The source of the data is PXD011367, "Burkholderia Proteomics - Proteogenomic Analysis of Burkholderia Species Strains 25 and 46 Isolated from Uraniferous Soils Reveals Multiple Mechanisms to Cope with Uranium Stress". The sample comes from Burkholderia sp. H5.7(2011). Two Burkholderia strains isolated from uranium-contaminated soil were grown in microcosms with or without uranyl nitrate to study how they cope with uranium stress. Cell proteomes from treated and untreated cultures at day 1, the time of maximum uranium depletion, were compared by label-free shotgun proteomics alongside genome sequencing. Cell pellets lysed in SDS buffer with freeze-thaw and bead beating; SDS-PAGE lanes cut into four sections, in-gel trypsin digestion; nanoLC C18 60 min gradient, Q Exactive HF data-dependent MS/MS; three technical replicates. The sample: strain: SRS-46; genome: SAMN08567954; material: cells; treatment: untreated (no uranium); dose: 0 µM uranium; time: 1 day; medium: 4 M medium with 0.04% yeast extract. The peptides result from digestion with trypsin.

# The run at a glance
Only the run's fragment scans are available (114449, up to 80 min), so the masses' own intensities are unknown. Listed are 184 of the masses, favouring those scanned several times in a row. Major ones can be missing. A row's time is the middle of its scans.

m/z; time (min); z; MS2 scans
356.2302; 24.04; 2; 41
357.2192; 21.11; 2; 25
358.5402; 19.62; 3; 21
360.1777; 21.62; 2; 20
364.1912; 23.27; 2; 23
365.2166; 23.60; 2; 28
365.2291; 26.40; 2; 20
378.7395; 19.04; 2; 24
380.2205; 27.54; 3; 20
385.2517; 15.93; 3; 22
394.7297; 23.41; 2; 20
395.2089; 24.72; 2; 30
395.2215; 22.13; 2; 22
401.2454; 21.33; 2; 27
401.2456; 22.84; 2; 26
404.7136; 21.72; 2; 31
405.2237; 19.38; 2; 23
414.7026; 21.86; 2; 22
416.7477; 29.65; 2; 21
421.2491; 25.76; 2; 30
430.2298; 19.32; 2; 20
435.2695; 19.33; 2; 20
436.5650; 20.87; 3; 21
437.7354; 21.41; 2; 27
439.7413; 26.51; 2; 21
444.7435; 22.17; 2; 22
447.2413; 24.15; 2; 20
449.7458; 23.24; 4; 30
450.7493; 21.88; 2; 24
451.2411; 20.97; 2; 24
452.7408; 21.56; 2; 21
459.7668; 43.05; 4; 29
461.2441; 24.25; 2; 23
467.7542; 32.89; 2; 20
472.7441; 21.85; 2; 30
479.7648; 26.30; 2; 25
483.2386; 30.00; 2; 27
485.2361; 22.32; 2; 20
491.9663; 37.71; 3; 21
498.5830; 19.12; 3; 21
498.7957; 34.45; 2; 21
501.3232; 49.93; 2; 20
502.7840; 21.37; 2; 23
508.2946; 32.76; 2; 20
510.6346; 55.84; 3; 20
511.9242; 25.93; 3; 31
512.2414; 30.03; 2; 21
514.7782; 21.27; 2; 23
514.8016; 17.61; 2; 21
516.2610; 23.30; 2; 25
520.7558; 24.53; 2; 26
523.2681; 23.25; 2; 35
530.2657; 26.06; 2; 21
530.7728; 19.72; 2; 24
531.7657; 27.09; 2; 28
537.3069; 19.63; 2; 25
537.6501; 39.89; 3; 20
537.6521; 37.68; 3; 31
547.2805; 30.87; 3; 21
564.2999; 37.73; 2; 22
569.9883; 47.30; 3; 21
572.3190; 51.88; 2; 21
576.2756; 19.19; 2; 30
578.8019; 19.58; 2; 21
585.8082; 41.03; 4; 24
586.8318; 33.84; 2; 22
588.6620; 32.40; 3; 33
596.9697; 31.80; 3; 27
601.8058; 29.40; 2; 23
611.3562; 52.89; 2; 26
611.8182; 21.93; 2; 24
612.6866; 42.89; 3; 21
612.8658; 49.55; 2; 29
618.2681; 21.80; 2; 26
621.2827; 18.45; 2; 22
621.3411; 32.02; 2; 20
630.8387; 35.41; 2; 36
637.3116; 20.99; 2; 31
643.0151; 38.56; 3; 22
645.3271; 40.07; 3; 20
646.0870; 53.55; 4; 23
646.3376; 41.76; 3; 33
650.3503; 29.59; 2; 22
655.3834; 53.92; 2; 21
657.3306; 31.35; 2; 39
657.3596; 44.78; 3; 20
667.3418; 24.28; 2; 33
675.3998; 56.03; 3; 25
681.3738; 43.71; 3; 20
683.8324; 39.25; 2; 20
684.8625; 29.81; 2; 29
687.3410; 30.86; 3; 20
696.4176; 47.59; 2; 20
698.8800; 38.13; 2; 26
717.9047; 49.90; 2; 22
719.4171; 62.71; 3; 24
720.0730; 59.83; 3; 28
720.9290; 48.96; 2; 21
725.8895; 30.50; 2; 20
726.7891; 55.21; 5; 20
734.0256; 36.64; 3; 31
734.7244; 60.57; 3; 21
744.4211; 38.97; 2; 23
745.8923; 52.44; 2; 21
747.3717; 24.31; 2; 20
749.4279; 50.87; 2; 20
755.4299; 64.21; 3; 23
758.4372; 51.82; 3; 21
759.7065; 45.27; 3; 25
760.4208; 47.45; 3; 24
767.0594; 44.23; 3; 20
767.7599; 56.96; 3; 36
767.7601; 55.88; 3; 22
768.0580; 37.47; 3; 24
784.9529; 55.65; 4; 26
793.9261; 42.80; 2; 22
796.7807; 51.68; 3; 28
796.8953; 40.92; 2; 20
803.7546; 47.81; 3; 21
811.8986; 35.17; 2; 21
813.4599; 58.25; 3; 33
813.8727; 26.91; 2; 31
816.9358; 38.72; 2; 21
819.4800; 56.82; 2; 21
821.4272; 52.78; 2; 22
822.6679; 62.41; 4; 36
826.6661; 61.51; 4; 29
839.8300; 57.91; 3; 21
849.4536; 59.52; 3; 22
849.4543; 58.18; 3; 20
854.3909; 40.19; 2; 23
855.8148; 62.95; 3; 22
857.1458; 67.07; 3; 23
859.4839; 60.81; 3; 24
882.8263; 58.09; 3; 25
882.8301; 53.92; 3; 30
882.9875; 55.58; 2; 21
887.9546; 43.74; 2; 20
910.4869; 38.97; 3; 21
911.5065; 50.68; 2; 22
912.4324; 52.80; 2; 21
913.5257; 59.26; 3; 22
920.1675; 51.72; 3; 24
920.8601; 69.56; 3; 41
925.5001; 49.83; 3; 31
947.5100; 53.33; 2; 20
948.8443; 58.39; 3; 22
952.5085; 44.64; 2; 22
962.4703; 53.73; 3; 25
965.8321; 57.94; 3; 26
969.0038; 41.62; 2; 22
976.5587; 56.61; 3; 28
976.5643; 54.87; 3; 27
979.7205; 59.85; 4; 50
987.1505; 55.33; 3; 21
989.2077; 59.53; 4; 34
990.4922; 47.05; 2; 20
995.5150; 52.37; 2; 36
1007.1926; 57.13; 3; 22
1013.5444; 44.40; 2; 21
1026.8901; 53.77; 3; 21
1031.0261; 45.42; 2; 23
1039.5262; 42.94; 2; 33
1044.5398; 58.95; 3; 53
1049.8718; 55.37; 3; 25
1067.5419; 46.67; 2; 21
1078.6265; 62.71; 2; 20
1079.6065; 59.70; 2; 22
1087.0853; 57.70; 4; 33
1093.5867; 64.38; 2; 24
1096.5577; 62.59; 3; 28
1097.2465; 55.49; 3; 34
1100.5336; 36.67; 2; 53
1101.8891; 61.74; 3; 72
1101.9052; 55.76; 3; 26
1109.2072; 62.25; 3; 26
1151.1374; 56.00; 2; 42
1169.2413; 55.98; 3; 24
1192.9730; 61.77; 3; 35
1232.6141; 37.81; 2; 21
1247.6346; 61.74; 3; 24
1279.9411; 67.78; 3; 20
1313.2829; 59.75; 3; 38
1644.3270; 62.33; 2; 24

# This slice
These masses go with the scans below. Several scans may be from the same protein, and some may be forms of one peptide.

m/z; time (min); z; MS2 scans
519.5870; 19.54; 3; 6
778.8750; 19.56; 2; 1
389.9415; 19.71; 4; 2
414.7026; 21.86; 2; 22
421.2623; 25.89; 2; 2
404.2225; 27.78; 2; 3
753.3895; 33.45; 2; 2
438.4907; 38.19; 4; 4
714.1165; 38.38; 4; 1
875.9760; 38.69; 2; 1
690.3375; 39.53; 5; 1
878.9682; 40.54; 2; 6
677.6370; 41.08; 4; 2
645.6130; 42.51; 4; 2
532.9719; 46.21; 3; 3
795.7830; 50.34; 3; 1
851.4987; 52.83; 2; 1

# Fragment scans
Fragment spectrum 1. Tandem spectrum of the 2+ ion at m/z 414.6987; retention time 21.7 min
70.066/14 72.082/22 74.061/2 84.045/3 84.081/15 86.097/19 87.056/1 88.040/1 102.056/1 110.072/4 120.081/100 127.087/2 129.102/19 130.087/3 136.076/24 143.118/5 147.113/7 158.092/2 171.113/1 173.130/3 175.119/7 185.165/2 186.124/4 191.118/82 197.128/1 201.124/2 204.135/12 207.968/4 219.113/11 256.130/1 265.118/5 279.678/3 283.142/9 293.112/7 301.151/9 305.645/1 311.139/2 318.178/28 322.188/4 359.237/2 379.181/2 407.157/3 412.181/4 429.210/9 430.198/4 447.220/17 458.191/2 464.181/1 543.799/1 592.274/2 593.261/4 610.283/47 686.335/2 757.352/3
Fragment ions: 147.113 y1 +K; 204.135 y2 +G; 318.178 y3 +N; 447.220 y4 +E; 610.283 y5 +Y; 305.645 y5²⁺; 757.352 y6 +F; 379.181 y6²⁺; 219.113 b2 +AF; 129.102 y1-H2O; 130.087 y1-NH3; 186.124 y2-H2O; 301.151 y3-NH3; 429.210 y4-H2O; 430.198 y4-NH3; 592.274 y5-H2O; 593.261 y5-NH3; 191.118 a2; 265.118 YE-CO internal; 283.142 FY-CO internal; 293.112 YE internal; 311.139 FY internal; 407.157 YEN internal; 464.181 YENG internal; 84.045 imm. E-H2O; 84.081 imm. K-NH3; 87.056 imm. N; 102.056 imm. E; 120.081 imm. F; 136.076 imm. Y
Peptide matches:
  AFYENGK: 99%
Protein: Glyceraldehyde-3-phosphate dehydrogenase (gapA, A0A0J5WG59, Burkholderia cepacia)

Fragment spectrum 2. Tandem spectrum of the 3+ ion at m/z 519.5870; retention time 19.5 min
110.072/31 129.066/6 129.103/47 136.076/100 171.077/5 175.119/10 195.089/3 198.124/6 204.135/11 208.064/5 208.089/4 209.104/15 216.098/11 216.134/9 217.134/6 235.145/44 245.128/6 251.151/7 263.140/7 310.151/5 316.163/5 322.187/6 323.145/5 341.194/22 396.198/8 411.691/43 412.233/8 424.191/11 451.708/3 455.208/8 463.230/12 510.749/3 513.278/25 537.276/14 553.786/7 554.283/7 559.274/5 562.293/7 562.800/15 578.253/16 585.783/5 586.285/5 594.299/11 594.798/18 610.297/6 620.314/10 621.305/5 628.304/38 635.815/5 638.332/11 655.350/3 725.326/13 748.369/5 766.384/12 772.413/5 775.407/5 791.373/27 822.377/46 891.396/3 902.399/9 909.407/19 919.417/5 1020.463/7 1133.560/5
Fragment ions: 204.135 y2 +GK; 341.194 y3 +H; 412.233 y4 +A; 513.278 y5 +T; 628.304 y6 +D; 791.373 y7 +Y; 919.417 y8 +Q; 1020.463 y9 +T; 510.749 y9²⁺; 1133.560 y10 +L; 635.815 y11²⁺ +H; 216.098 b2 +TN; 424.191 b4 +AH; 537.276 b5 +L; 638.332 b6 +T; 766.384 b7 +Q; 129.103 y1-H2O; 610.297 y6-H2O; 902.399 y8-NH3; 451.708 y8-NH3²⁺; 620.314 b6-H2O; 621.305 b6-NH3; 748.369 b7-H2O; 396.198 a4; 195.089 HG internal; 209.104 AH internal; 251.151 HL internal; 310.151 TAH internal; 322.187 AHL internal; 323.145 NAH internal; 110.072 imm. H; 136.076 imm. Y
Peptide matches:
  TNAHLTQYDTAHGK: 99%
Protein: Glyceraldehyde-3-phosphate dehydrogenase (gapA, A0A0J5WG59, Burkholderia cepacia)

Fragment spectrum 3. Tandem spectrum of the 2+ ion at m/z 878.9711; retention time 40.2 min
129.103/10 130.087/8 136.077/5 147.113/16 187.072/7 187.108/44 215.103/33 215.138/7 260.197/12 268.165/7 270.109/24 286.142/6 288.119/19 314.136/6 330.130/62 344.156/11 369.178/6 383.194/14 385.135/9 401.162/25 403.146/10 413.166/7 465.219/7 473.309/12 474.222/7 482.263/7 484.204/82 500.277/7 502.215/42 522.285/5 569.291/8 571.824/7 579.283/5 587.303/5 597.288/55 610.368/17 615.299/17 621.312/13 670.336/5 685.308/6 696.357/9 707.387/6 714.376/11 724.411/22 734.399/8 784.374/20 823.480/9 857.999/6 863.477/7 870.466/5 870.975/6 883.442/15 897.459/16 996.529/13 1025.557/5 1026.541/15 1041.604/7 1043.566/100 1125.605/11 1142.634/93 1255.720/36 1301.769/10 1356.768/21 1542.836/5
Fragment ions: 147.113 y1 +K; 260.197 y2 +L; 473.309 y4 +NV; 610.368 y5 +H; 724.411 y6 +N; 823.480 y7 +V; 1043.566 y9 +YG; 522.285 y9²⁺; 1142.634 y10 +V; 571.824 y10²⁺; 1255.720 y11 +I; 1356.768 y12 +T; 1542.836 y14 +DA; 215.103 b2 +DV; 330.130 b3 +D; 502.215 b5 +AT; 615.299 b6 +I; 129.103 y1-H2O; 130.087 y1-NH3; 707.387 y6-NH3; 863.477 y8-NH3; 1026.541 y9-NH3; 1125.605 y10-NH3; 484.204 b5-H2O; 597.288 b6-H2O; 696.357 b7-H2O; 187.108 a2; 474.222 a5; 587.303 a6; 187.072 DA internal; 215.138 TI internal; 270.109 DAT-H2O internal; 286.142 VDA internal; 288.119 DAT internal; 465.219 VNHN internal; 136.077 imm. Y
Peptide matches:
  DVDATIVYGVNHNVLK: 99%
Protein: Glyceraldehyde-3-phosphate dehydrogenase (gapA, A0A0J5WG59, Burkholderia cepacia)

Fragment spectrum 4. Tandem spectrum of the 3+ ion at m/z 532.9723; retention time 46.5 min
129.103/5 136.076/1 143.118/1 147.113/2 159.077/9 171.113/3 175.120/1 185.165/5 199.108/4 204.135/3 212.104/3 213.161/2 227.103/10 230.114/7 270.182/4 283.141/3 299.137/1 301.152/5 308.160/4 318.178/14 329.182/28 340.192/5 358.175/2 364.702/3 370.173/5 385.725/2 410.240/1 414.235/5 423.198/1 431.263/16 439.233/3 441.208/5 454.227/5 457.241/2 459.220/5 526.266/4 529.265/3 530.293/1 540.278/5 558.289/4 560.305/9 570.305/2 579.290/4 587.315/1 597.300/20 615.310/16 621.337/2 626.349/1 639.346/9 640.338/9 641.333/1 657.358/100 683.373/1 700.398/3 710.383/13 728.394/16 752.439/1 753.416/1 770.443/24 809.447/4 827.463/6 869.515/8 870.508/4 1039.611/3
Fragment ions: 147.113 y1 +K; 204.135 y2 +G; 318.178 y3 +N; 431.263 y4 +L; 560.305 y5 +E; 657.358 y6 +P; 329.182 y6²⁺; 770.443 y7 +L; 385.725 y7²⁺; 869.515 y8 +V; 1039.611 y10 +GL; 159.077 b2 +TG; 230.114 b3 +A; 301.152 b4 +A; 459.220 b6 +SA; 558.289 b7 +V; 615.310 b8 +G; 728.394 b9 +L; 827.463 b10 +V; 129.103 y1-H2O; 414.235 y4-NH3; 639.346 y6-H2O; 640.338 y6-NH3; 752.439 y7-H2O; 753.416 y7-NH3; 212.104 b3-H2O; 283.141 b4-H2O; 370.173 b5-H2O; 441.208 b6-H2O; 540.278 b7-H2O; 597.300 b8-H2O; 710.383 b9-H2O; 809.447 b10-H2O; 530.293 a7; 587.315 a8; 700.398 a9; 143.118 AV-CO internal; 171.113 AV internal; 185.165 LV-CO internal; 199.108 PE-CO internal; 213.161 LV internal; 227.103 PE internal; 270.182 VGL internal
Peptide matches:
  TGAASAVGLVLPELNGK: 99%
Protein: Glyceraldehyde-3-phosphate dehydrogenase (gapA, A0A0J5WG59, Burkholderia cepacia)

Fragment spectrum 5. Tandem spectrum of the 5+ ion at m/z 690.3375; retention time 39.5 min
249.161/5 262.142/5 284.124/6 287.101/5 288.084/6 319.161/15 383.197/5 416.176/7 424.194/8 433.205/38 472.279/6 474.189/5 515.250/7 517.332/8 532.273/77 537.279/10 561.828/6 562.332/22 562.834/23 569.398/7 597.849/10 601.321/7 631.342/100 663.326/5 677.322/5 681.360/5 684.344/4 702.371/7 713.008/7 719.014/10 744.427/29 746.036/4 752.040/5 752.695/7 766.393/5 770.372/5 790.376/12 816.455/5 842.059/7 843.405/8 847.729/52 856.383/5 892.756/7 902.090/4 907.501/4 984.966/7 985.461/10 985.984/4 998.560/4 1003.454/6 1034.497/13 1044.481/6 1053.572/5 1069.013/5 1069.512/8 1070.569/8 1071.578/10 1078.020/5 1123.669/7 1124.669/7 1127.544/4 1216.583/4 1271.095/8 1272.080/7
Against scan 2, this peptide measures about 1890.91 Da heavier. Recurring here: scan 2's b4, b5 and b7.
Fragment ions: 262.142 y2 +DK; 319.161 y3 +G; 433.205 y4 +N; 532.273 y5 +V; 631.342 y6 +V; 744.427 y7 +L; 907.501 y8 +Y; 424.194 b4; 537.279 b5 +L; 766.393 b7 +TQ; 1044.481 b9 +YD; 1216.583 b11 +TA; 677.322 b12²⁺ +H; 843.405 b15²⁺ +GKF; 984.966 b18²⁺ +PGE; 1034.497 b19²⁺ +V; 1078.020 b20²⁺ +S; 719.014 b20³⁺; 1127.544 b21²⁺ +V; 752.040 b21³⁺; 790.376 b22³⁺ +D; 1271.095 b24²⁺ +GD; 847.729 b24³⁺; 902.090 b25³⁺ +Y; 416.176 y4-NH3; 515.250 y5-NH3; 1069.013 b20-H2O²⁺; 1069.512 b20-NH3²⁺; 284.124 PGE internal; 287.101 NGD internal; 288.084 DGD internal; 383.197 PGEV internal; 985.461 b18²⁺+i
Peptide matches:
  TNAHLTQYDTAHGKFPGEVSVDGDYLVVNGDK: 99%
Protein: Glyceraldehyde-3-phosphate dehydrogenase (gapA, A0A0J5WG59, Burkholderia cepacia)

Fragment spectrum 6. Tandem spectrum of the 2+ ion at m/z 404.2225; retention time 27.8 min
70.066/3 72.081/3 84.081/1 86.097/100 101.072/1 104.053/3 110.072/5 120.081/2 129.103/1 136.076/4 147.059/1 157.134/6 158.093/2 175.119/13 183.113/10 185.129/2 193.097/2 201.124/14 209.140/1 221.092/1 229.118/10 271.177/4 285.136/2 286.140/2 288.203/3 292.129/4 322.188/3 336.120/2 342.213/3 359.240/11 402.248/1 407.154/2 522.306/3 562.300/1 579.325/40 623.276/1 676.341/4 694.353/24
Fragment ions: 175.119 y1 +R; 288.203 y2 +I; 359.240 y3 +A; 522.306 y4 +Y; 579.325 y5 +G; 694.353 y6 +D; 229.118 b2 +LD; 286.140 b3 +G; 158.093 y1-NH3; 271.177 y2-NH3; 342.213 y3-NH3; 562.300 y5-NH3; 676.341 y6-H2O; 201.124 a2; 157.134 AI-CO internal; 185.129 AI internal; 193.097 GY-CO internal; 221.092 GY internal; 292.129 GYA internal; 336.120 DGY internal; 407.154 DGYA internal; 86.097 imm. L/I; 136.076 imm. Y
Peptide matches:
  LDGYAIR: 99%
Protein: Glyceraldehyde-3-phosphate dehydrogenase (gapA, A0A0J5WG59, Burkholderia cepacia)

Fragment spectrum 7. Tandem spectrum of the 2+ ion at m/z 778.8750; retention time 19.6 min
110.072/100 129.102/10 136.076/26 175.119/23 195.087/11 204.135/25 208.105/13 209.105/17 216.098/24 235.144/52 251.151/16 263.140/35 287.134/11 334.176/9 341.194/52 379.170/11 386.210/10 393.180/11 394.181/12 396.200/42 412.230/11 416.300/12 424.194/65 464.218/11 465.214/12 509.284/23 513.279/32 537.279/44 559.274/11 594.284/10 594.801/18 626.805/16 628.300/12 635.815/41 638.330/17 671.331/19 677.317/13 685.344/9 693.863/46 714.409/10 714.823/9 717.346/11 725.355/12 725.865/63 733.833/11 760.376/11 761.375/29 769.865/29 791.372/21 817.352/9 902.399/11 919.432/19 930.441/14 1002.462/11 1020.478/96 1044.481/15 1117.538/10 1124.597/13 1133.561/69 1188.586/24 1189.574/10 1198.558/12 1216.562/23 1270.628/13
The same neutral mass as scan 2, in a different charge state and at about the same time. Recurring here: scan 2's y4, y5, y6, y7, y8, y9, y10 and y11²⁺.
Fragment ions: 204.135 y2 +GK; 341.194 y3 +H; 412.230 y4 +A; 513.279 y5 +T; 628.300 y6 +D; 791.372 y7 +Y; 919.432 y8 +Q; 1020.478 y9 +T; 1133.561 y10 +L; 1270.628 y11 +H; 635.815 y11²⁺; 671.331 y12²⁺ +A; 216.098 b2 +TN; 287.134 b3 +A; 424.194 b4 +H; 537.279 b5 +L; 638.330 b6 +T; 1044.481 b9 +QYD; 1216.562 b11 +TA; 677.317 b12²⁺ +H; 129.102 y1-H2O; 902.399 y8-NH3; 1002.462 y9-H2O; 626.805 y11-H2O²⁺; 1198.558 b11-H2O; 396.200 a4; 509.284 a5; 769.865 parent-H2O²⁺; 195.087 HG internal; 209.105 AH internal; 251.151 HL internal; 393.180 TQY internal; 110.072 imm. H; 136.076 imm. Y
Peptide matches:
  TNAHLTQYDTAHGK: 99%
Protein: Glyceraldehyde-3-phosphate dehydrogenase (gapA, A0A0J5WG59, Burkholderia cepacia)

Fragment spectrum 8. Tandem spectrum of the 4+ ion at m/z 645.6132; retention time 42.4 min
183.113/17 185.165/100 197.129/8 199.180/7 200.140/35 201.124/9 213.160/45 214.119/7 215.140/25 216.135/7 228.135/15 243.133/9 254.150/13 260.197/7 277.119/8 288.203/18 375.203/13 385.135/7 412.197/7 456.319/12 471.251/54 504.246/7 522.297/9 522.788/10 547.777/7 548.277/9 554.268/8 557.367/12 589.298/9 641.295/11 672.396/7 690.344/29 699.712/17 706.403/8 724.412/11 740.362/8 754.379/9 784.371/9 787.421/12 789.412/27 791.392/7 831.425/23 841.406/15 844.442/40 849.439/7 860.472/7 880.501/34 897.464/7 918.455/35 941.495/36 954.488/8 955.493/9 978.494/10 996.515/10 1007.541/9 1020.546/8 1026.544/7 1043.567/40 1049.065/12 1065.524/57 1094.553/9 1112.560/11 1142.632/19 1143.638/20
Compared with scan 3, this peptide measures about 822.50 Da heavier. The peaks in common include that scan's y2, y6, y9 and y10.
Fragment ions: 260.197 y2 +LK; 724.412 y6; 880.501 y8 +GV; 1043.567 y9 +Y; 1142.632 y10 +V; 213.160 b2 +VI; 1026.544 y9-NH3; 185.165 a2; 1143.638 y10+i
Peptide matches:
  VIISAPGGKDVDATIVYGVNHNVLK: 90%
Protein: Glyceraldehyde-3-phosphate dehydrogenase (gapA, A0A0J5WG59, Burkholderia cepacia)
Likely interfering peptide: ELLSKYDFPGDDTPIVK [z=3] - 243.133 b2; 456.319 y4; 557.367 y5; 672.396 y6; 787.421 y7; 844.442 y8; 849.439 b7; 941.495 y9

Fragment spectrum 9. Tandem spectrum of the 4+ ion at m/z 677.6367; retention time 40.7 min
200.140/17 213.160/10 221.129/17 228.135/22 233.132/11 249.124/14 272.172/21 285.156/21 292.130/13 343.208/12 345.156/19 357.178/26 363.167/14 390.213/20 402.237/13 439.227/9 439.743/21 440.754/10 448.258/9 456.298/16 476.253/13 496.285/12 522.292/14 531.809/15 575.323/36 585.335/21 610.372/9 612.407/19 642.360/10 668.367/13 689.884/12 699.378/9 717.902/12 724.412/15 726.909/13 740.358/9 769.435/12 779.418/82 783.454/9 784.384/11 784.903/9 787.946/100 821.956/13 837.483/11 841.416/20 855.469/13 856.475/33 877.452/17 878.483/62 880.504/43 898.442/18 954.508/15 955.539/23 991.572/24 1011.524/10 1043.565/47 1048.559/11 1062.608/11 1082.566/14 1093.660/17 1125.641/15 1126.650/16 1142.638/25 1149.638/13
Against scan 8, the neutral mass is about 128.09 Da heavier. Shared peaks include that scan's y6, y8, y9 and y10.
Fragment ions: 610.372 y5; 724.412 y6 +N; 880.504 y8 +GV; 440.754 y8²⁺; 1043.565 y9 +Y; 522.292 y9²⁺; 1142.638 y10 +V; 1048.559 y20²⁺; 699.378 y20³⁺; 612.407 b6; 726.909 b15²⁺; 783.454 b16²⁺ +I; 717.902 b15-H2O²⁺
Peptide matches:
  KVIISAPGGKDVDATIVYGVNHNVLK: 90%
Protein: Glyceraldehyde-3-phosphate dehydrogenase (gapA, A0A0J5WG59, Burkholderia cepacia)

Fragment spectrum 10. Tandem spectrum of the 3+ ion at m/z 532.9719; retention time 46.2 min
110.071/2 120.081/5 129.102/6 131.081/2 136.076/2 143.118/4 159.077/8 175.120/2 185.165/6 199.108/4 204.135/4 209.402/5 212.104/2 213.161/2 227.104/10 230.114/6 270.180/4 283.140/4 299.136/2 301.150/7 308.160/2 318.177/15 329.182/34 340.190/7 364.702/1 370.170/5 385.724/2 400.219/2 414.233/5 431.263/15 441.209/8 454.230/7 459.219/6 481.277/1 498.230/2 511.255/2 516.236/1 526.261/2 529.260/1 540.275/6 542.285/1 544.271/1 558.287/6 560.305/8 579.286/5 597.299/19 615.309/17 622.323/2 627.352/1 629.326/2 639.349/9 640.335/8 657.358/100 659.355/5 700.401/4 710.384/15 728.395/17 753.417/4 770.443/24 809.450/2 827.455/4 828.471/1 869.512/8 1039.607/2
Same precursor as scan 4 and at about the same time. Recurring here: scan 4's y4, y5, y6, y6²⁺, y7, y7²⁺, y8 and y10.
Fragment ions: 204.135 y2 +GK; 318.177 y3 +N; 431.263 y4 +L; 560.305 y5 +E; 657.358 y6 +P; 329.182 y6²⁺; 770.443 y7 +L; 385.724 y7²⁺; 869.512 y8 +V; 1039.607 y10 +GL; 159.077 b2 +TG; 230.114 b3 +A; 301.150 b4 +A; 459.219 b6 +SA; 558.287 b7 +V; 615.309 b8 +G; 728.395 b9 +L; 827.455 b10 +V; 129.102 y1-H2O; 414.233 y4-NH3; 639.349 y6-H2O; 640.335 y6-NH3; 753.417 y7-NH3; 212.104 b3-H2O; 283.140 b4-H2O; 370.170 b5-H2O; 441.209 b6-H2O; 540.275 b7-H2O; 597.299 b8-H2O; 710.384 b9-H2O; 809.450 b10-H2O; 131.081 a2; 700.401 a9; 185.165 LV-CO internal; 199.108 PE-CO internal; 213.161 LV internal; 227.104 PE internal; 270.180 VGL internal; 340.190 LPE internal; 454.230 PELN internal; 511.255 PELNG internal
Peptide matches:
  TGAASAVGLVLPELNGK: 99%
Protein: Glyceraldehyde-3-phosphate dehydrogenase (gapA, A0A0J5WG59, Burkholderia cepacia)

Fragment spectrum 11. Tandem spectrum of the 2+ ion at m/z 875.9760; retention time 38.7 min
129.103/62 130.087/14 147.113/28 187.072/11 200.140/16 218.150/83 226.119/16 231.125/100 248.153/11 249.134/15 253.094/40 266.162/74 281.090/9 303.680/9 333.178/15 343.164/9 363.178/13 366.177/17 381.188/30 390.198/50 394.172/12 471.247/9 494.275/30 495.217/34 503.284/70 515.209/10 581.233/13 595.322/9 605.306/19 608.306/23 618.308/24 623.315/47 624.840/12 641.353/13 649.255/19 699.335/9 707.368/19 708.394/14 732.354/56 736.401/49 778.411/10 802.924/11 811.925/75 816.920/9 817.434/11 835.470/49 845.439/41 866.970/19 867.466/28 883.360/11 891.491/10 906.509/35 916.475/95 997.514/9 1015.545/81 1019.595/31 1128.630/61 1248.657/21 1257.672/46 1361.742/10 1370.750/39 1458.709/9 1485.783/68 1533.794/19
Fragment ions: 147.113 y1 +K; 218.150 y2 +A; 333.178 y3 +D; 390.198 y4 +G; 503.284 y5 +L; 618.308 y6 +D; 732.354 y7 +N; 845.439 y8 +I; 916.475 y9 +A; 1015.545 y10 +V; 1128.630 y11 +I; 1257.672 y12 +E; 1370.750 y13 +I; 1485.783 y14 +D; 811.925 y15²⁺ +H; 266.162 b2 +KH; 381.188 b3 +D; 494.275 b4 +I; 623.315 b5 +E; 736.401 b6 +I; 835.470 b7 +V; 906.509 b8 +A; 1019.595 b9 +I; 1248.657 b11 +ND; 624.840 b11²⁺; 1361.742 b12 +L; 1533.794 b14 +GD; 802.924 b15²⁺ +A; 129.103 y1-H2O; 130.087 y1-NH3; 200.140 y2-H2O; 248.153 b2-H2O; 249.134 b2-NH3; 363.178 b3-H2O; 605.306 b5-H2O; 595.322 a5; 866.970 parent-H2O²⁺; 867.466 parent-NH3²⁺; 187.072 DA internal; 253.094 HD internal; 343.164 IND internal; 366.177 HDI internal; 471.247 DIEI internal; 495.217 HDIE internal
Peptide matches:
  KHDIEIVAINDLGDAK: 50%
  KHDLEIVAINDLGDAK: 50%
Protein: Glyceraldehyde-3-phosphate dehydrogenase (gapA, A0A0J5WG59, Burkholderia cepacia)

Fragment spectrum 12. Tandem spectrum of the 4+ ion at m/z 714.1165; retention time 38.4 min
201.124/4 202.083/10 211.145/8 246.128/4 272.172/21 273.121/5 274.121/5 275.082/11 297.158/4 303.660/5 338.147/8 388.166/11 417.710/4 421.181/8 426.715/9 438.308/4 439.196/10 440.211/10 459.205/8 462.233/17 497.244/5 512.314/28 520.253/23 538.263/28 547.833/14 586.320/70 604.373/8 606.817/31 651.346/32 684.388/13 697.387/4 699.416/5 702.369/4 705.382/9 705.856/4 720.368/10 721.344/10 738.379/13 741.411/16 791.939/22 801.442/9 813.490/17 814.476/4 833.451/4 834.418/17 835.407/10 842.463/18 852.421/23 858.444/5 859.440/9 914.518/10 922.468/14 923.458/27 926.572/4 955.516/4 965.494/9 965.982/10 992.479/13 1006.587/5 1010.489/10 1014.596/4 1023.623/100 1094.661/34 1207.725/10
Fragment ions: 586.320 y5; 813.490 y7 +VK; 926.572 y8 +L; 1023.623 y9 +P; 512.314 y9²⁺; 1094.661 y10 +A; 547.833 y10²⁺; 604.373 y11²⁺ +L; 684.388 y12²⁺ +C(+57.02); 741.411 y13²⁺ +N; 791.939 y14²⁺ +T; 842.463 y15²⁺ +T; 922.468 y16²⁺ +C(+57.02); 965.982 y17²⁺ +S; 338.147 b3 +AEH; 439.196 b4 +T; 538.263 b5 +V; 651.346 b6 +I; 738.379 b7 +S; 852.421 b8 +N; 426.715 b8²⁺; 923.458 b9 +A; 462.233 b9²⁺; 1010.489 b10 +S; 697.387 y6-NH3; 1006.587 y9-NH3; 833.451 y15-H2O²⁺; 421.181 b4-H2O; 520.253 b5-H2O; 720.368 b7-H2O; 834.418 b8-H2O; 417.710 b8-H2O²⁺; 992.479 b10-H2O; 201.124 TV internal; 202.083 SN internal; 211.145 PL internal; 246.128 C(+57.02)L-CO internal; 273.121 SNA internal; 274.121 C(+57.02)L internal; 275.082 NC(+57.02) internal; 388.166 NC(+57.02)L internal; 438.308 PLVK internal; 440.211 PLND internal; 459.205 NC(+57.02)LA internal
Peptide matches:
  AEHTVISNASC(+57.02)TTNC(+57.02)LAPLVKPLNDK: 99%
Protein: Glyceraldehyde-3-phosphate dehydrogenase (gapA, A0A0J5WG59, Burkholderia cepacia)

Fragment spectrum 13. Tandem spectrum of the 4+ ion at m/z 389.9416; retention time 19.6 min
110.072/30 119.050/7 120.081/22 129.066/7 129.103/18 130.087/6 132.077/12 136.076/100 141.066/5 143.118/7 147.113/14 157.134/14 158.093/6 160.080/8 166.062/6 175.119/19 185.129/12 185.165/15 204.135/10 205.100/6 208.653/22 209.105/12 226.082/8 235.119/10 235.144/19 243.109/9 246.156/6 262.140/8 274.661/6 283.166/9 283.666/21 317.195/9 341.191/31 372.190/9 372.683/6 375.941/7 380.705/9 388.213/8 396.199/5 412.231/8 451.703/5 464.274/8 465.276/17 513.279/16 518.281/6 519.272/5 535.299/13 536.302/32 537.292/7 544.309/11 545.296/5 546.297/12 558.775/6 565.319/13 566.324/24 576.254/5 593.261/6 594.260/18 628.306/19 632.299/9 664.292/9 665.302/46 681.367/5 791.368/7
Same neutral mass as scan 7, in a different charge state and at about the same time. The peaks in common include that scan's y2, y3, y4, y5, y6 and y7.
Fragment ions: 147.113 y1 +K; 204.135 y2 +G; 341.191 y3 +H; 412.231 y4 +A; 513.279 y5 +T; 628.306 y6 +D; 791.368 y7 +Y; 129.103 y1-H2O; 130.087 y1-NH3; 451.703 y8-NH3²⁺; 558.775 y10-NH3²⁺; 519.272 b5-H2O; 110.072 imm. H; 136.076 imm. Y
Peptide matches:
  TNAHLTQYDTAHGK: 99%
Protein: Glyceraldehyde-3-phosphate dehydrogenase (gapA, A0A0J5WG59, Burkholderia cepacia)

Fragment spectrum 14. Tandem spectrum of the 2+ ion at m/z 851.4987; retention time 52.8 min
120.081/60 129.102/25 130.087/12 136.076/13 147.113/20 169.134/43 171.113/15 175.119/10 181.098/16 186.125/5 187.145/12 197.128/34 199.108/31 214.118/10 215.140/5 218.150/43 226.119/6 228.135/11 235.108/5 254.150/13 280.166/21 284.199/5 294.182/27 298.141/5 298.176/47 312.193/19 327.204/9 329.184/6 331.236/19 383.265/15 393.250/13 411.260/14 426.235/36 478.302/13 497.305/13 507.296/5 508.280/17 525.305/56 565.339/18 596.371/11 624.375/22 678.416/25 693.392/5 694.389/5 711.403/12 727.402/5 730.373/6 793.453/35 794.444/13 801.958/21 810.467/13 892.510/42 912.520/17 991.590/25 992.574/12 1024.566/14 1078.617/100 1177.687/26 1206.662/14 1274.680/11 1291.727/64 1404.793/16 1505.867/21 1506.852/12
Fragment ions: 147.113 y1 +K; 218.150 y2 +A; 331.236 y3 +I; 478.302 y4 +F; 565.339 y5 +S; 678.416 y6 +L; 793.453 y7 +D; 892.510 y8 +V; 991.590 y9 +V; 1078.617 y10 +S; 1177.687 y11 +V; 1291.727 y12 +N; 1404.793 y13 +I; 1505.867 y14 +T; 801.958 y15²⁺ +P; 197.128 b2 +VP; 298.176 b3 +T; 411.260 b4 +I; 525.305 b5 +N; 624.375 b6 +V; 711.403 b7 +S; 810.467 b8 +V; 1024.566 b10 +VD; 129.102 y1-H2O; 130.087 y1-NH3; 280.166 b3-H2O; 393.250 b4-H2O; 507.296 b5-H2O; 508.280 b5-NH3; 693.392 b7-H2O; 1206.662 b12-H2O; 169.134 a2; 383.265 a4; 497.305 a5; 171.113 PT-CO internal; 181.098 PT-H2O internal; 186.125 NV-CO internal; 187.145 TI-CO internal; 199.108 PT internal; 214.118 NV internal; 215.140 TI internal; 228.135 IN internal; 235.108 SF internal; 294.182 PTI-H2O internal; 312.193 PTI internal; 327.204 INV internal; 329.184 TIN internal; 426.235 PTIN internal; 120.081 imm. F
Peptide matches:
  VPTINVSVVDLSFIAK: 99%
Protein: Glyceraldehyde-3-phosphate dehydrogenase (gapA, A0A0J5WG59, Burkholderia cepacia)

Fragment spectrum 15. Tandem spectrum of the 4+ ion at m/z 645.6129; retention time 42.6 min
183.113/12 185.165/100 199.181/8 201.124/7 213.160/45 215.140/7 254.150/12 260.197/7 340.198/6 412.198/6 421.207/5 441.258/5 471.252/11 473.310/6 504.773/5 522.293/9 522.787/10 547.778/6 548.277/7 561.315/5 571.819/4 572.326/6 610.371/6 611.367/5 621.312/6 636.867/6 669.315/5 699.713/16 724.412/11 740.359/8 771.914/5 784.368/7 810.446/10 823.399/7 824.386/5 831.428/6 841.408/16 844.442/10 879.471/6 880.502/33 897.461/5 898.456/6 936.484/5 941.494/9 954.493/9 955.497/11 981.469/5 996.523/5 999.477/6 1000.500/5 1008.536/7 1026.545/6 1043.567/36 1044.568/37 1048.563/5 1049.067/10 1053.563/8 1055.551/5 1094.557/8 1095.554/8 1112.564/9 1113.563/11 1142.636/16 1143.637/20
The same precursor as scan 8 and at about the same time. Recurring here: scan 8's b2, y2, y6, y8, y9 and y10.
Fragment ions: 260.197 y2 +LK; 473.310 y4 +NV; 610.371 y5 +H; 724.412 y6 +N; 880.502 y8 +GV; 1043.567 y9 +Y; 522.293 y9²⁺; 1142.636 y10 +V; 571.819 y10²⁺; 771.914 y14²⁺; 1048.563 y20²⁺; 213.160 b2 +VI; 1026.545 y9-NH3; 185.165 a2; 183.113 IS-H2O internal; 201.124 IS internal; 215.140 TI internal; 340.198 PGGK internal; 1044.568 y9+i; 1049.067 y20²⁺+i; 1143.637 y10+i
Peptide matches:
  VIISAPGGKDVDATIVYGVNHNVLK: 90%
Protein: Glyceraldehyde-3-phosphate dehydrogenase (gapA, A0A0J5WG59, Burkholderia cepacia)

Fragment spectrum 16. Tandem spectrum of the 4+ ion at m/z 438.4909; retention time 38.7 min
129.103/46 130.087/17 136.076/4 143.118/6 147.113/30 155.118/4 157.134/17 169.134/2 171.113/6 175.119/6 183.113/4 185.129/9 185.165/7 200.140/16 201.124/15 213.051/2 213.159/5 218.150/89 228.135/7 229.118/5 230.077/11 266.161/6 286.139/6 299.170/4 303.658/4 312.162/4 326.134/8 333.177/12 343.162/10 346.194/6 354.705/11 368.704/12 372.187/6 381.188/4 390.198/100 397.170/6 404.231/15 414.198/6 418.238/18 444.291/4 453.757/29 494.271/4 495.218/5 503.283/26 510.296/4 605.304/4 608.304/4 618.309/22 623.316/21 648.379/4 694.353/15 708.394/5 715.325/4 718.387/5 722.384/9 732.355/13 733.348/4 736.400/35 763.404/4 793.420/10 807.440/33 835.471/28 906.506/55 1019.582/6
Fragment ions: 147.113 y1 +K; 218.150 y2 +A; 333.177 y3 +D; 390.198 y4 +G; 503.283 y5 +L; 618.309 y6 +D; 732.355 y7 +N; 266.161 b2 +KH; 381.188 b3 +D; 494.271 b4 +I; 623.316 b5 +E; 312.162 b5²⁺; 736.400 b6 +I; 368.704 b6²⁺; 835.471 b7 +V; 418.238 b7²⁺; 906.506 b8 +A; 453.757 b8²⁺; 1019.582 b9 +I; 510.296 b9²⁺; 129.103 y1-H2O; 130.087 y1-NH3; 200.140 y2-H2O; 201.124 y2-NH3; 372.187 y4-H2O; 715.325 y7-NH3; 605.304 b5-H2O; 718.387 b6-H2O; 143.118 VA-CO internal; 157.134 AI-CO internal; 171.113 VA internal; 185.129 AI internal; 185.165 IV-CO internal; 213.159 IV internal; 228.135 IN internal; 229.118 DI internal; 230.077 ND internal; 286.139 DLG internal; 299.170 AIN internal; 343.162 IND internal; 414.198 AIND internal; 495.218 HDIE internal
Peptide matches:
  KHDIEIVAINDLGDAK: 50%
  KHDLEIVAINDLGDAK: 50%
Protein: Glyceraldehyde-3-phosphate dehydrogenase (gapA, A0A0J5WG59, Burkholderia cepacia)

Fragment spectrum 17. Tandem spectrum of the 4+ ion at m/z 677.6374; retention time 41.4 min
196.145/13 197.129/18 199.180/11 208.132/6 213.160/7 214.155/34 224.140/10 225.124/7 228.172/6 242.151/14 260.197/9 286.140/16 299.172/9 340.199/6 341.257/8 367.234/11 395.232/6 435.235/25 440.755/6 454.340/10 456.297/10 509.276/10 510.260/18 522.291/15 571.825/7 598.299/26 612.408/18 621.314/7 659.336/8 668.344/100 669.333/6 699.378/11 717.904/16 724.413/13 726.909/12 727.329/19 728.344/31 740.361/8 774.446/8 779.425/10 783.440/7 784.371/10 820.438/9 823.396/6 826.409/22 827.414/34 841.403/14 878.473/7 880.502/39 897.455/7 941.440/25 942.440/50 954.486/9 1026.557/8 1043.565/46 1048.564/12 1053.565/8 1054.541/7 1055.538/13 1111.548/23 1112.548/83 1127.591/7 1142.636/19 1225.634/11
The same precursor as scan 9. The peaks in common include that scan's y6, y8, y8²⁺, y9, y9²⁺, y10, y20²⁺ and y20³⁺.
Fragment ions: 260.197 y2 +LK; 724.413 y6; 880.502 y8 +GV; 440.755 y8²⁺; 1043.565 y9 +Y; 522.291 y9²⁺; 1142.636 y10 +V; 571.825 y10²⁺; 1048.564 y20²⁺; 699.378 y20³⁺; 1127.591 y22²⁺ +SA; 228.172 b2 +KV; 341.257 b3 +I; 454.340 b4 +I; 612.408 b6 +SA; 726.909 b15²⁺; 717.904 b15-H2O²⁺; 774.446 b16-H2O²⁺; 286.140 VDA internal; 340.199 PGGK internal
Peptide matches:
  KVIISAPGGKDVDATIVYGVNHNVLK: 90%
Protein: Glyceraldehyde-3-phosphate dehydrogenase (gapA, A0A0J5WG59, Burkholderia cepacia)

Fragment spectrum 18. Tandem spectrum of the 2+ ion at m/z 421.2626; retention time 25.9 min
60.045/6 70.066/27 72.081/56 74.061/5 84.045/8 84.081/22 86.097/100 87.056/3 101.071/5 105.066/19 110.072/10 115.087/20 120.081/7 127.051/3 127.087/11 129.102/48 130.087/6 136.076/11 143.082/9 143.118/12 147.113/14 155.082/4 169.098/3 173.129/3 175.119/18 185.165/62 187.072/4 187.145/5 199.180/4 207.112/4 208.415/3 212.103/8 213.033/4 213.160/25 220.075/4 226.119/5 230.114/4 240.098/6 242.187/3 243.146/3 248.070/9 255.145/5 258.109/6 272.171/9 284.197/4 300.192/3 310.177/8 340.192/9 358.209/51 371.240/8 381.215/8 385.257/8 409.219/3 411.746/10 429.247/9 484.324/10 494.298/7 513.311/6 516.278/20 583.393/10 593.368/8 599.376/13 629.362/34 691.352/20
Fragment ions: 147.113 y1 +K; 358.209 y4 +PGG; 429.247 y5 +A; 516.278 y6 +S; 629.362 y7 +I; 213.160 b2 +VI; 129.102 y1-H2O; 130.087 y1-NH3; 243.146 y3-H2O; 185.165 a2; 127.087 PG-CO internal; 155.082 PG internal; 169.098 AP internal; 212.103 PGG internal; 226.119 APG internal; 60.045 imm. S; 70.066 imm. P; 72.081 imm. V; 84.081 imm. K-NH3; 86.097 imm. L/I
Peptide matches:
  VIISAPGGK: 99%
Protein: Glyceraldehyde-3-phosphate dehydrogenase (gapA, A0A0J5WG59, Burkholderia cepacia)

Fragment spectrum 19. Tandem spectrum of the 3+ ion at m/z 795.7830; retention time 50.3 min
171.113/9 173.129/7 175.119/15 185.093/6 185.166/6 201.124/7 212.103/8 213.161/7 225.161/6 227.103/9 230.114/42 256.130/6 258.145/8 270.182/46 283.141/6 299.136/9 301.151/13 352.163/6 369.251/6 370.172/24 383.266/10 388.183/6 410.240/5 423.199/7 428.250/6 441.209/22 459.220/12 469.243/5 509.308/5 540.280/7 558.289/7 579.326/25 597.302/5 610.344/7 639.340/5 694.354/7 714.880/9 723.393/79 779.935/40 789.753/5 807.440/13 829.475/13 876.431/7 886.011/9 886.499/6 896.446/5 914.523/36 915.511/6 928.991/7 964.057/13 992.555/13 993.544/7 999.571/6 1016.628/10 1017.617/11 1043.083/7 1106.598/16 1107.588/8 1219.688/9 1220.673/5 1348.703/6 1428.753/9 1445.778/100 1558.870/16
Relative to scan 4, this peptide measures about 788.43 Da heavier. Shared peaks include scan 4's b3, b4, b6 and b7. Shifted by that mass, divided by the ion's charge: scan 4's y2 to 992.555 (y9 here), y3 to 1106.598 (y10 here), y4 to 1219.688 (y11 here), y6 to 1445.778 (y13 here), y6²⁺ to 723.393 (y13²⁺ here).
Fragment ions: 175.119 y1 +R; 579.326 y5; 694.354 y6 +D; 807.440 y7 +L; 992.555 y9 +GK; 1106.598 y10 +N; 1219.688 y11 +L; 610.344 y11²⁺; 1445.778 y13 +PE; 723.393 y13²⁺; 1558.870 y14 +L; 779.935 y14²⁺; 829.475 y15²⁺ +V; 886.011 y16²⁺ +L; 914.523 y17²⁺ +G; 964.057 y18²⁺ +V; 999.571 y19²⁺ +A; 1043.083 y20²⁺ +S; 230.114 b3 +TGA; 301.151 b4 +A; 388.183 b5 +S; 459.220 b6 +A; 558.289 b7 +V; 1428.753 y13-NH3; 714.880 y13-NH3²⁺; 212.103 b3-H2O; 283.141 b4-H2O; 370.172 b5-H2O; 441.209 b6-H2O; 540.280 b7-H2O; 597.302 b8-H2O; 171.113 AV internal; 185.166 LV-CO internal; 213.161 LV internal; 227.103 PE internal; 258.145 SAV internal; 270.182 VGL internal; 369.251 VGLV internal; 383.266 GLVL internal
Peptide matches:
  TGAASAVGLVLPELNGKLDGYAIR: 99%
Protein: Glyceraldehyde-3-phosphate dehydrogenase (gapA, A0A0J5WG59, Burkholderia cepacia)

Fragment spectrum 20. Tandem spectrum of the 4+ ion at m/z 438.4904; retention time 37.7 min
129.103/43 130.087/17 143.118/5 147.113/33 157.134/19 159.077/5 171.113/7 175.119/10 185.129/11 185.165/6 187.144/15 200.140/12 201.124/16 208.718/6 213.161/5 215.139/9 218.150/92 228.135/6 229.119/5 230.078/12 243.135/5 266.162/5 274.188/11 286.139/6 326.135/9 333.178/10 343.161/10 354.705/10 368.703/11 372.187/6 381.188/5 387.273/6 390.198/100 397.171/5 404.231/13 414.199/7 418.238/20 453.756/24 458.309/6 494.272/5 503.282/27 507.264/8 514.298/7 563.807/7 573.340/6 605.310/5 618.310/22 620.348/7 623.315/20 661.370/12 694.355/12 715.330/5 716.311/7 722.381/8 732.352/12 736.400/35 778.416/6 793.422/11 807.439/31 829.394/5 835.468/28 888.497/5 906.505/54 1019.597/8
Fragment ions: 147.113 y1 +K; 218.150 y2 +A; 333.178 y3 +D; 390.198 y4 +G; 503.282 y5 +L; 618.310 y6 +D; 732.352 y7 +N; 266.162 b2 +KH; 381.188 b3 +D; 494.272 b4 +I; 623.315 b5 +E; 736.400 b6 +I; 368.703 b6²⁺; 835.468 b7 +V; 418.238 b7²⁺; 906.505 b8 +A; 453.756 b8²⁺; 1019.597 b9 +I; 129.103 y1-H2O; 130.087 y1-NH3; 200.140 y2-H2O; 201.124 y2-NH3; 372.187 y4-H2O; 715.330 y7-NH3; 605.310 b5-H2O; 888.497 b8-H2O; 143.118 VA-CO internal; 157.134 AI-CO internal; 171.113 VA internal; 185.129 AI internal; 185.165 IV-CO internal; 213.161 IV internal; 215.139 IE-CO internal; 228.135 IN internal; 229.119 DI internal; 230.078 ND internal; 243.135 IE internal; 286.139 DLG internal; 343.161 IND internal; 414.199 AIND internal
Peptide matches:
  KHDIEIVAINDLGDAK: 50%
  KHDLEIVAINDLGDAK: 50%
Protein: Glyceraldehyde-3-phosphate dehydrogenase (gapA, A0A0J5WG59, Burkholderia cepacia)

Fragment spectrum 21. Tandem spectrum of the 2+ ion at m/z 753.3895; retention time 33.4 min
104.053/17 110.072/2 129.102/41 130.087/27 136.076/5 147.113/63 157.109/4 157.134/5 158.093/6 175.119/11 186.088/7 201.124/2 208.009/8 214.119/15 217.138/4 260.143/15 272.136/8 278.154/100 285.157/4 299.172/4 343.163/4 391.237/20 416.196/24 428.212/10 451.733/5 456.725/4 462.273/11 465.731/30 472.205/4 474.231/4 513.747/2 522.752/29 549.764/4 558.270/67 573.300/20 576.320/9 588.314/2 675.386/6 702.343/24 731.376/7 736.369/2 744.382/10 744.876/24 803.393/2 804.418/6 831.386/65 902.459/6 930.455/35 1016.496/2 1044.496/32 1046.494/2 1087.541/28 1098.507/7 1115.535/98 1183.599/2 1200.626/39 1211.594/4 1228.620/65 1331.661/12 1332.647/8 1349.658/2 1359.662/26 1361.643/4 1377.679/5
Fragment ions: 147.113 y1 +K; 278.154 y2 +M; 391.237 y3 +I; 462.273 y4 +A; 576.320 y5 +N; 675.386 y6 +V; 1349.658 y12; 272.136 b2 +RD; 474.231 b4 +TT; 573.300 b5 +V; 702.343 b6 +E; 831.386 b7 +E; 416.196 b7²⁺; 930.455 b8 +V; 465.731 b8²⁺; 1044.496 b9 +N; 522.752 b9²⁺; 1115.535 b10 +A; 558.270 b10²⁺; 1228.620 b11 +I; 1359.662 b12 +M; 129.102 y1-H2O; 130.087 y1-NH3; 260.143 y2-H2O; 1331.661 y12-H2O; 1332.647 y12-NH3; 343.163 b6-NH3²⁺; 456.725 b8-H2O²⁺; 513.747 b9-H2O²⁺; 1098.507 b10-NH3; 1211.594 b11-NH3; 803.393 a7; 902.459 a8; 1016.496 a9; 1087.541 a10; 1200.626 a11; 744.382 parent-H2O²⁺; 744.876 parent-NH3²⁺; 158.093 NA-CO internal; 186.088 NA internal; 201.124 TV internal; 214.119 VN internal; 285.157 VNA internal; 299.172 NAI internal; 472.205 EEVN internal; 104.053 imm. M
Peptide matches:
  RDTTVEEVNAIMK: 99%
Protein: Glyceraldehyde-3-phosphate dehydrogenase (gapA, A0A0J5WG59, Burkholderia cepacia)

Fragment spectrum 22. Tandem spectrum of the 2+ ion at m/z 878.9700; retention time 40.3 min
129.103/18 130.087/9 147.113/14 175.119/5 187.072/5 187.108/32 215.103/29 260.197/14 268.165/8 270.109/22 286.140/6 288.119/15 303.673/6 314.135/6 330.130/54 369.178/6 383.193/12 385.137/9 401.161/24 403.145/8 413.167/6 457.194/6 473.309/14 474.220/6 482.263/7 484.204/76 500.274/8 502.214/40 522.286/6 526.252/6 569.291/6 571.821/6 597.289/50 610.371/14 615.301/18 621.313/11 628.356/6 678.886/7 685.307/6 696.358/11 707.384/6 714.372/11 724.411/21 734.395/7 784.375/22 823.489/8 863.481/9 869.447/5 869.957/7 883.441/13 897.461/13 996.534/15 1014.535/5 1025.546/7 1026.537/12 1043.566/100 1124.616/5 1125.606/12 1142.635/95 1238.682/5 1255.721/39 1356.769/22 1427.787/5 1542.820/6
The same precursor as scan 3 and at about the same time. Shared peaks include that scan's y6, y9, y9²⁺, y10, y10²⁺, y11, y12 and y14.
Fragment ions: 147.113 y1 +K; 260.197 y2 +L; 473.309 y4 +NV; 610.371 y5 +H; 724.411 y6 +N; 1043.566 y9 +YGV; 522.286 y9²⁺; 1142.635 y10 +V; 571.821 y10²⁺; 1255.721 y11 +I; 1356.769 y12 +T; 678.886 y12²⁺; 1542.820 y14 +DA; 215.103 b2 +DV; 330.130 b3 +D; 502.214 b5 +AT; 615.301 b6 +I; 714.372 b7 +V; 129.103 y1-H2O; 130.087 y1-NH3; 707.384 y6-NH3; 863.481 y8-NH3; 1026.537 y9-NH3; 1125.606 y10-NH3; 1238.682 y11-NH3; 484.204 b5-H2O; 597.289 b6-H2O; 696.358 b7-H2O; 187.108 a2; 474.220 a5; 869.957 parent-H2O²⁺; 187.072 DA internal; 270.109 DAT-H2O internal; 286.140 VDA internal; 288.119 DAT internal
Peptide matches:
  DVDATIVYGVNHNVLK: 99%
Protein: Glyceraldehyde-3-phosphate dehydrogenase (gapA, A0A0J5WG59, Burkholderia cepacia)

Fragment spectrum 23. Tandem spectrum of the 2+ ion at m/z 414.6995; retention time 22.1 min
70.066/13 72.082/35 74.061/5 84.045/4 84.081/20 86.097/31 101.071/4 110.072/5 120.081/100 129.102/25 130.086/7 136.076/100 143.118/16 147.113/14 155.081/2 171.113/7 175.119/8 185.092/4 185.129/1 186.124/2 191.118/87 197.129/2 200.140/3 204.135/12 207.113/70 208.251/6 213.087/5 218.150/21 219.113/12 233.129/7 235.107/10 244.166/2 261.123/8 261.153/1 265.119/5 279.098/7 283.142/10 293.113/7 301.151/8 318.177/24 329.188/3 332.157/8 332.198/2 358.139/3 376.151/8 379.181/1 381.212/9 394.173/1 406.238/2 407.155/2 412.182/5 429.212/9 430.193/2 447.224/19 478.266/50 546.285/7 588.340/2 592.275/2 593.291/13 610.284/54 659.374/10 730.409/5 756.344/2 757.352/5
Same precursor as scan 1 and at about the same time. Shared peaks include that scan's b2, y1, y2, y3, y4, y5, y6 and y6²⁺.
Fragment ions: 147.113 y1 +K; 204.135 y2 +G; 318.177 y3 +N; 447.224 y4 +E; 610.284 y5 +Y; 757.352 y6 +F; 379.181 y6²⁺; 219.113 b2 +AF; 129.102 y1-H2O; 130.086 y1-NH3; 186.124 y2-H2O; 301.151 y3-NH3; 429.212 y4-H2O; 430.193 y4-NH3; 592.275 y5-H2O; 191.118 a2; 265.119 YE-CO internal; 293.113 YE internal; 407.155 YEN internal; 84.045 imm. E-H2O; 84.081 imm. K-NH3; 120.081 imm. F; 136.076 imm. Y
Peptide matches:
  AFYENGK: 99%
Protein: Glyceraldehyde-3-phosphate dehydrogenase (gapA, A0A0J5WG59, Burkholderia cepacia)

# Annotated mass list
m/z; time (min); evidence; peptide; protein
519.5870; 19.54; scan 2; TNAHLTQYDTAHGK; gapA
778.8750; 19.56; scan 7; TNAHLTQYDTAHGK; gapA
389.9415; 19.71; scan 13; TNAHLTQYDTAHGK; gapA
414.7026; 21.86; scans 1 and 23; AFYENGK; gapA
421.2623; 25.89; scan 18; VIISAPGGK; gapA
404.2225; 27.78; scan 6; LDGYAIR; gapA
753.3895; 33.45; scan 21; RDTTVEEVNAIMK; gapA
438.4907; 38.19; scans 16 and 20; KHDIEIVAINDLGDAK (I or L uncertain); gapA
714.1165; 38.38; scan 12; AEHTVISNASC(+57.02)TTNC(+57.02)LAPLVKPLNDK; gapA
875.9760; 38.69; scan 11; KHDIEIVAINDLGDAK (I or L uncertain); gapA
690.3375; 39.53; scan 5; TNAHLTQYDTAHGKFPGEVSVDGDYLVVNGDK; gapA
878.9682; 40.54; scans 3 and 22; DVDATIVYGVNHNVLK; gapA
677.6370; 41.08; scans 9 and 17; KVIISAPGGKDVDATIVYGVNHNVLK; gapA
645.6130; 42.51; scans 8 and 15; VIISAPGGKDVDATIVYGVNHNVLK; gapA
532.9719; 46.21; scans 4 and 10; TGAASAVGLVLPELNGK; gapA
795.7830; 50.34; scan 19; TGAASAVGLVLPELNGKLDGYAIR; gapA
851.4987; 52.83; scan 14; VPTINVSVVDLSFIAK; gapA

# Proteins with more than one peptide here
- Scans 1, 2, 3, 4, 5, 6, 7, 8, 9, 10, 11, 12, 13, 14, 15, 16, 17, 18, 19, 20, 21, 22 and 23: 14 peptides of Glyceraldehyde-3-phosphate dehydrogenase (gapA, A0A0J5WG59, Burkholderia cepacia). These scans cover residues 20-74, 119-170 and 213-265 of its 336 residues.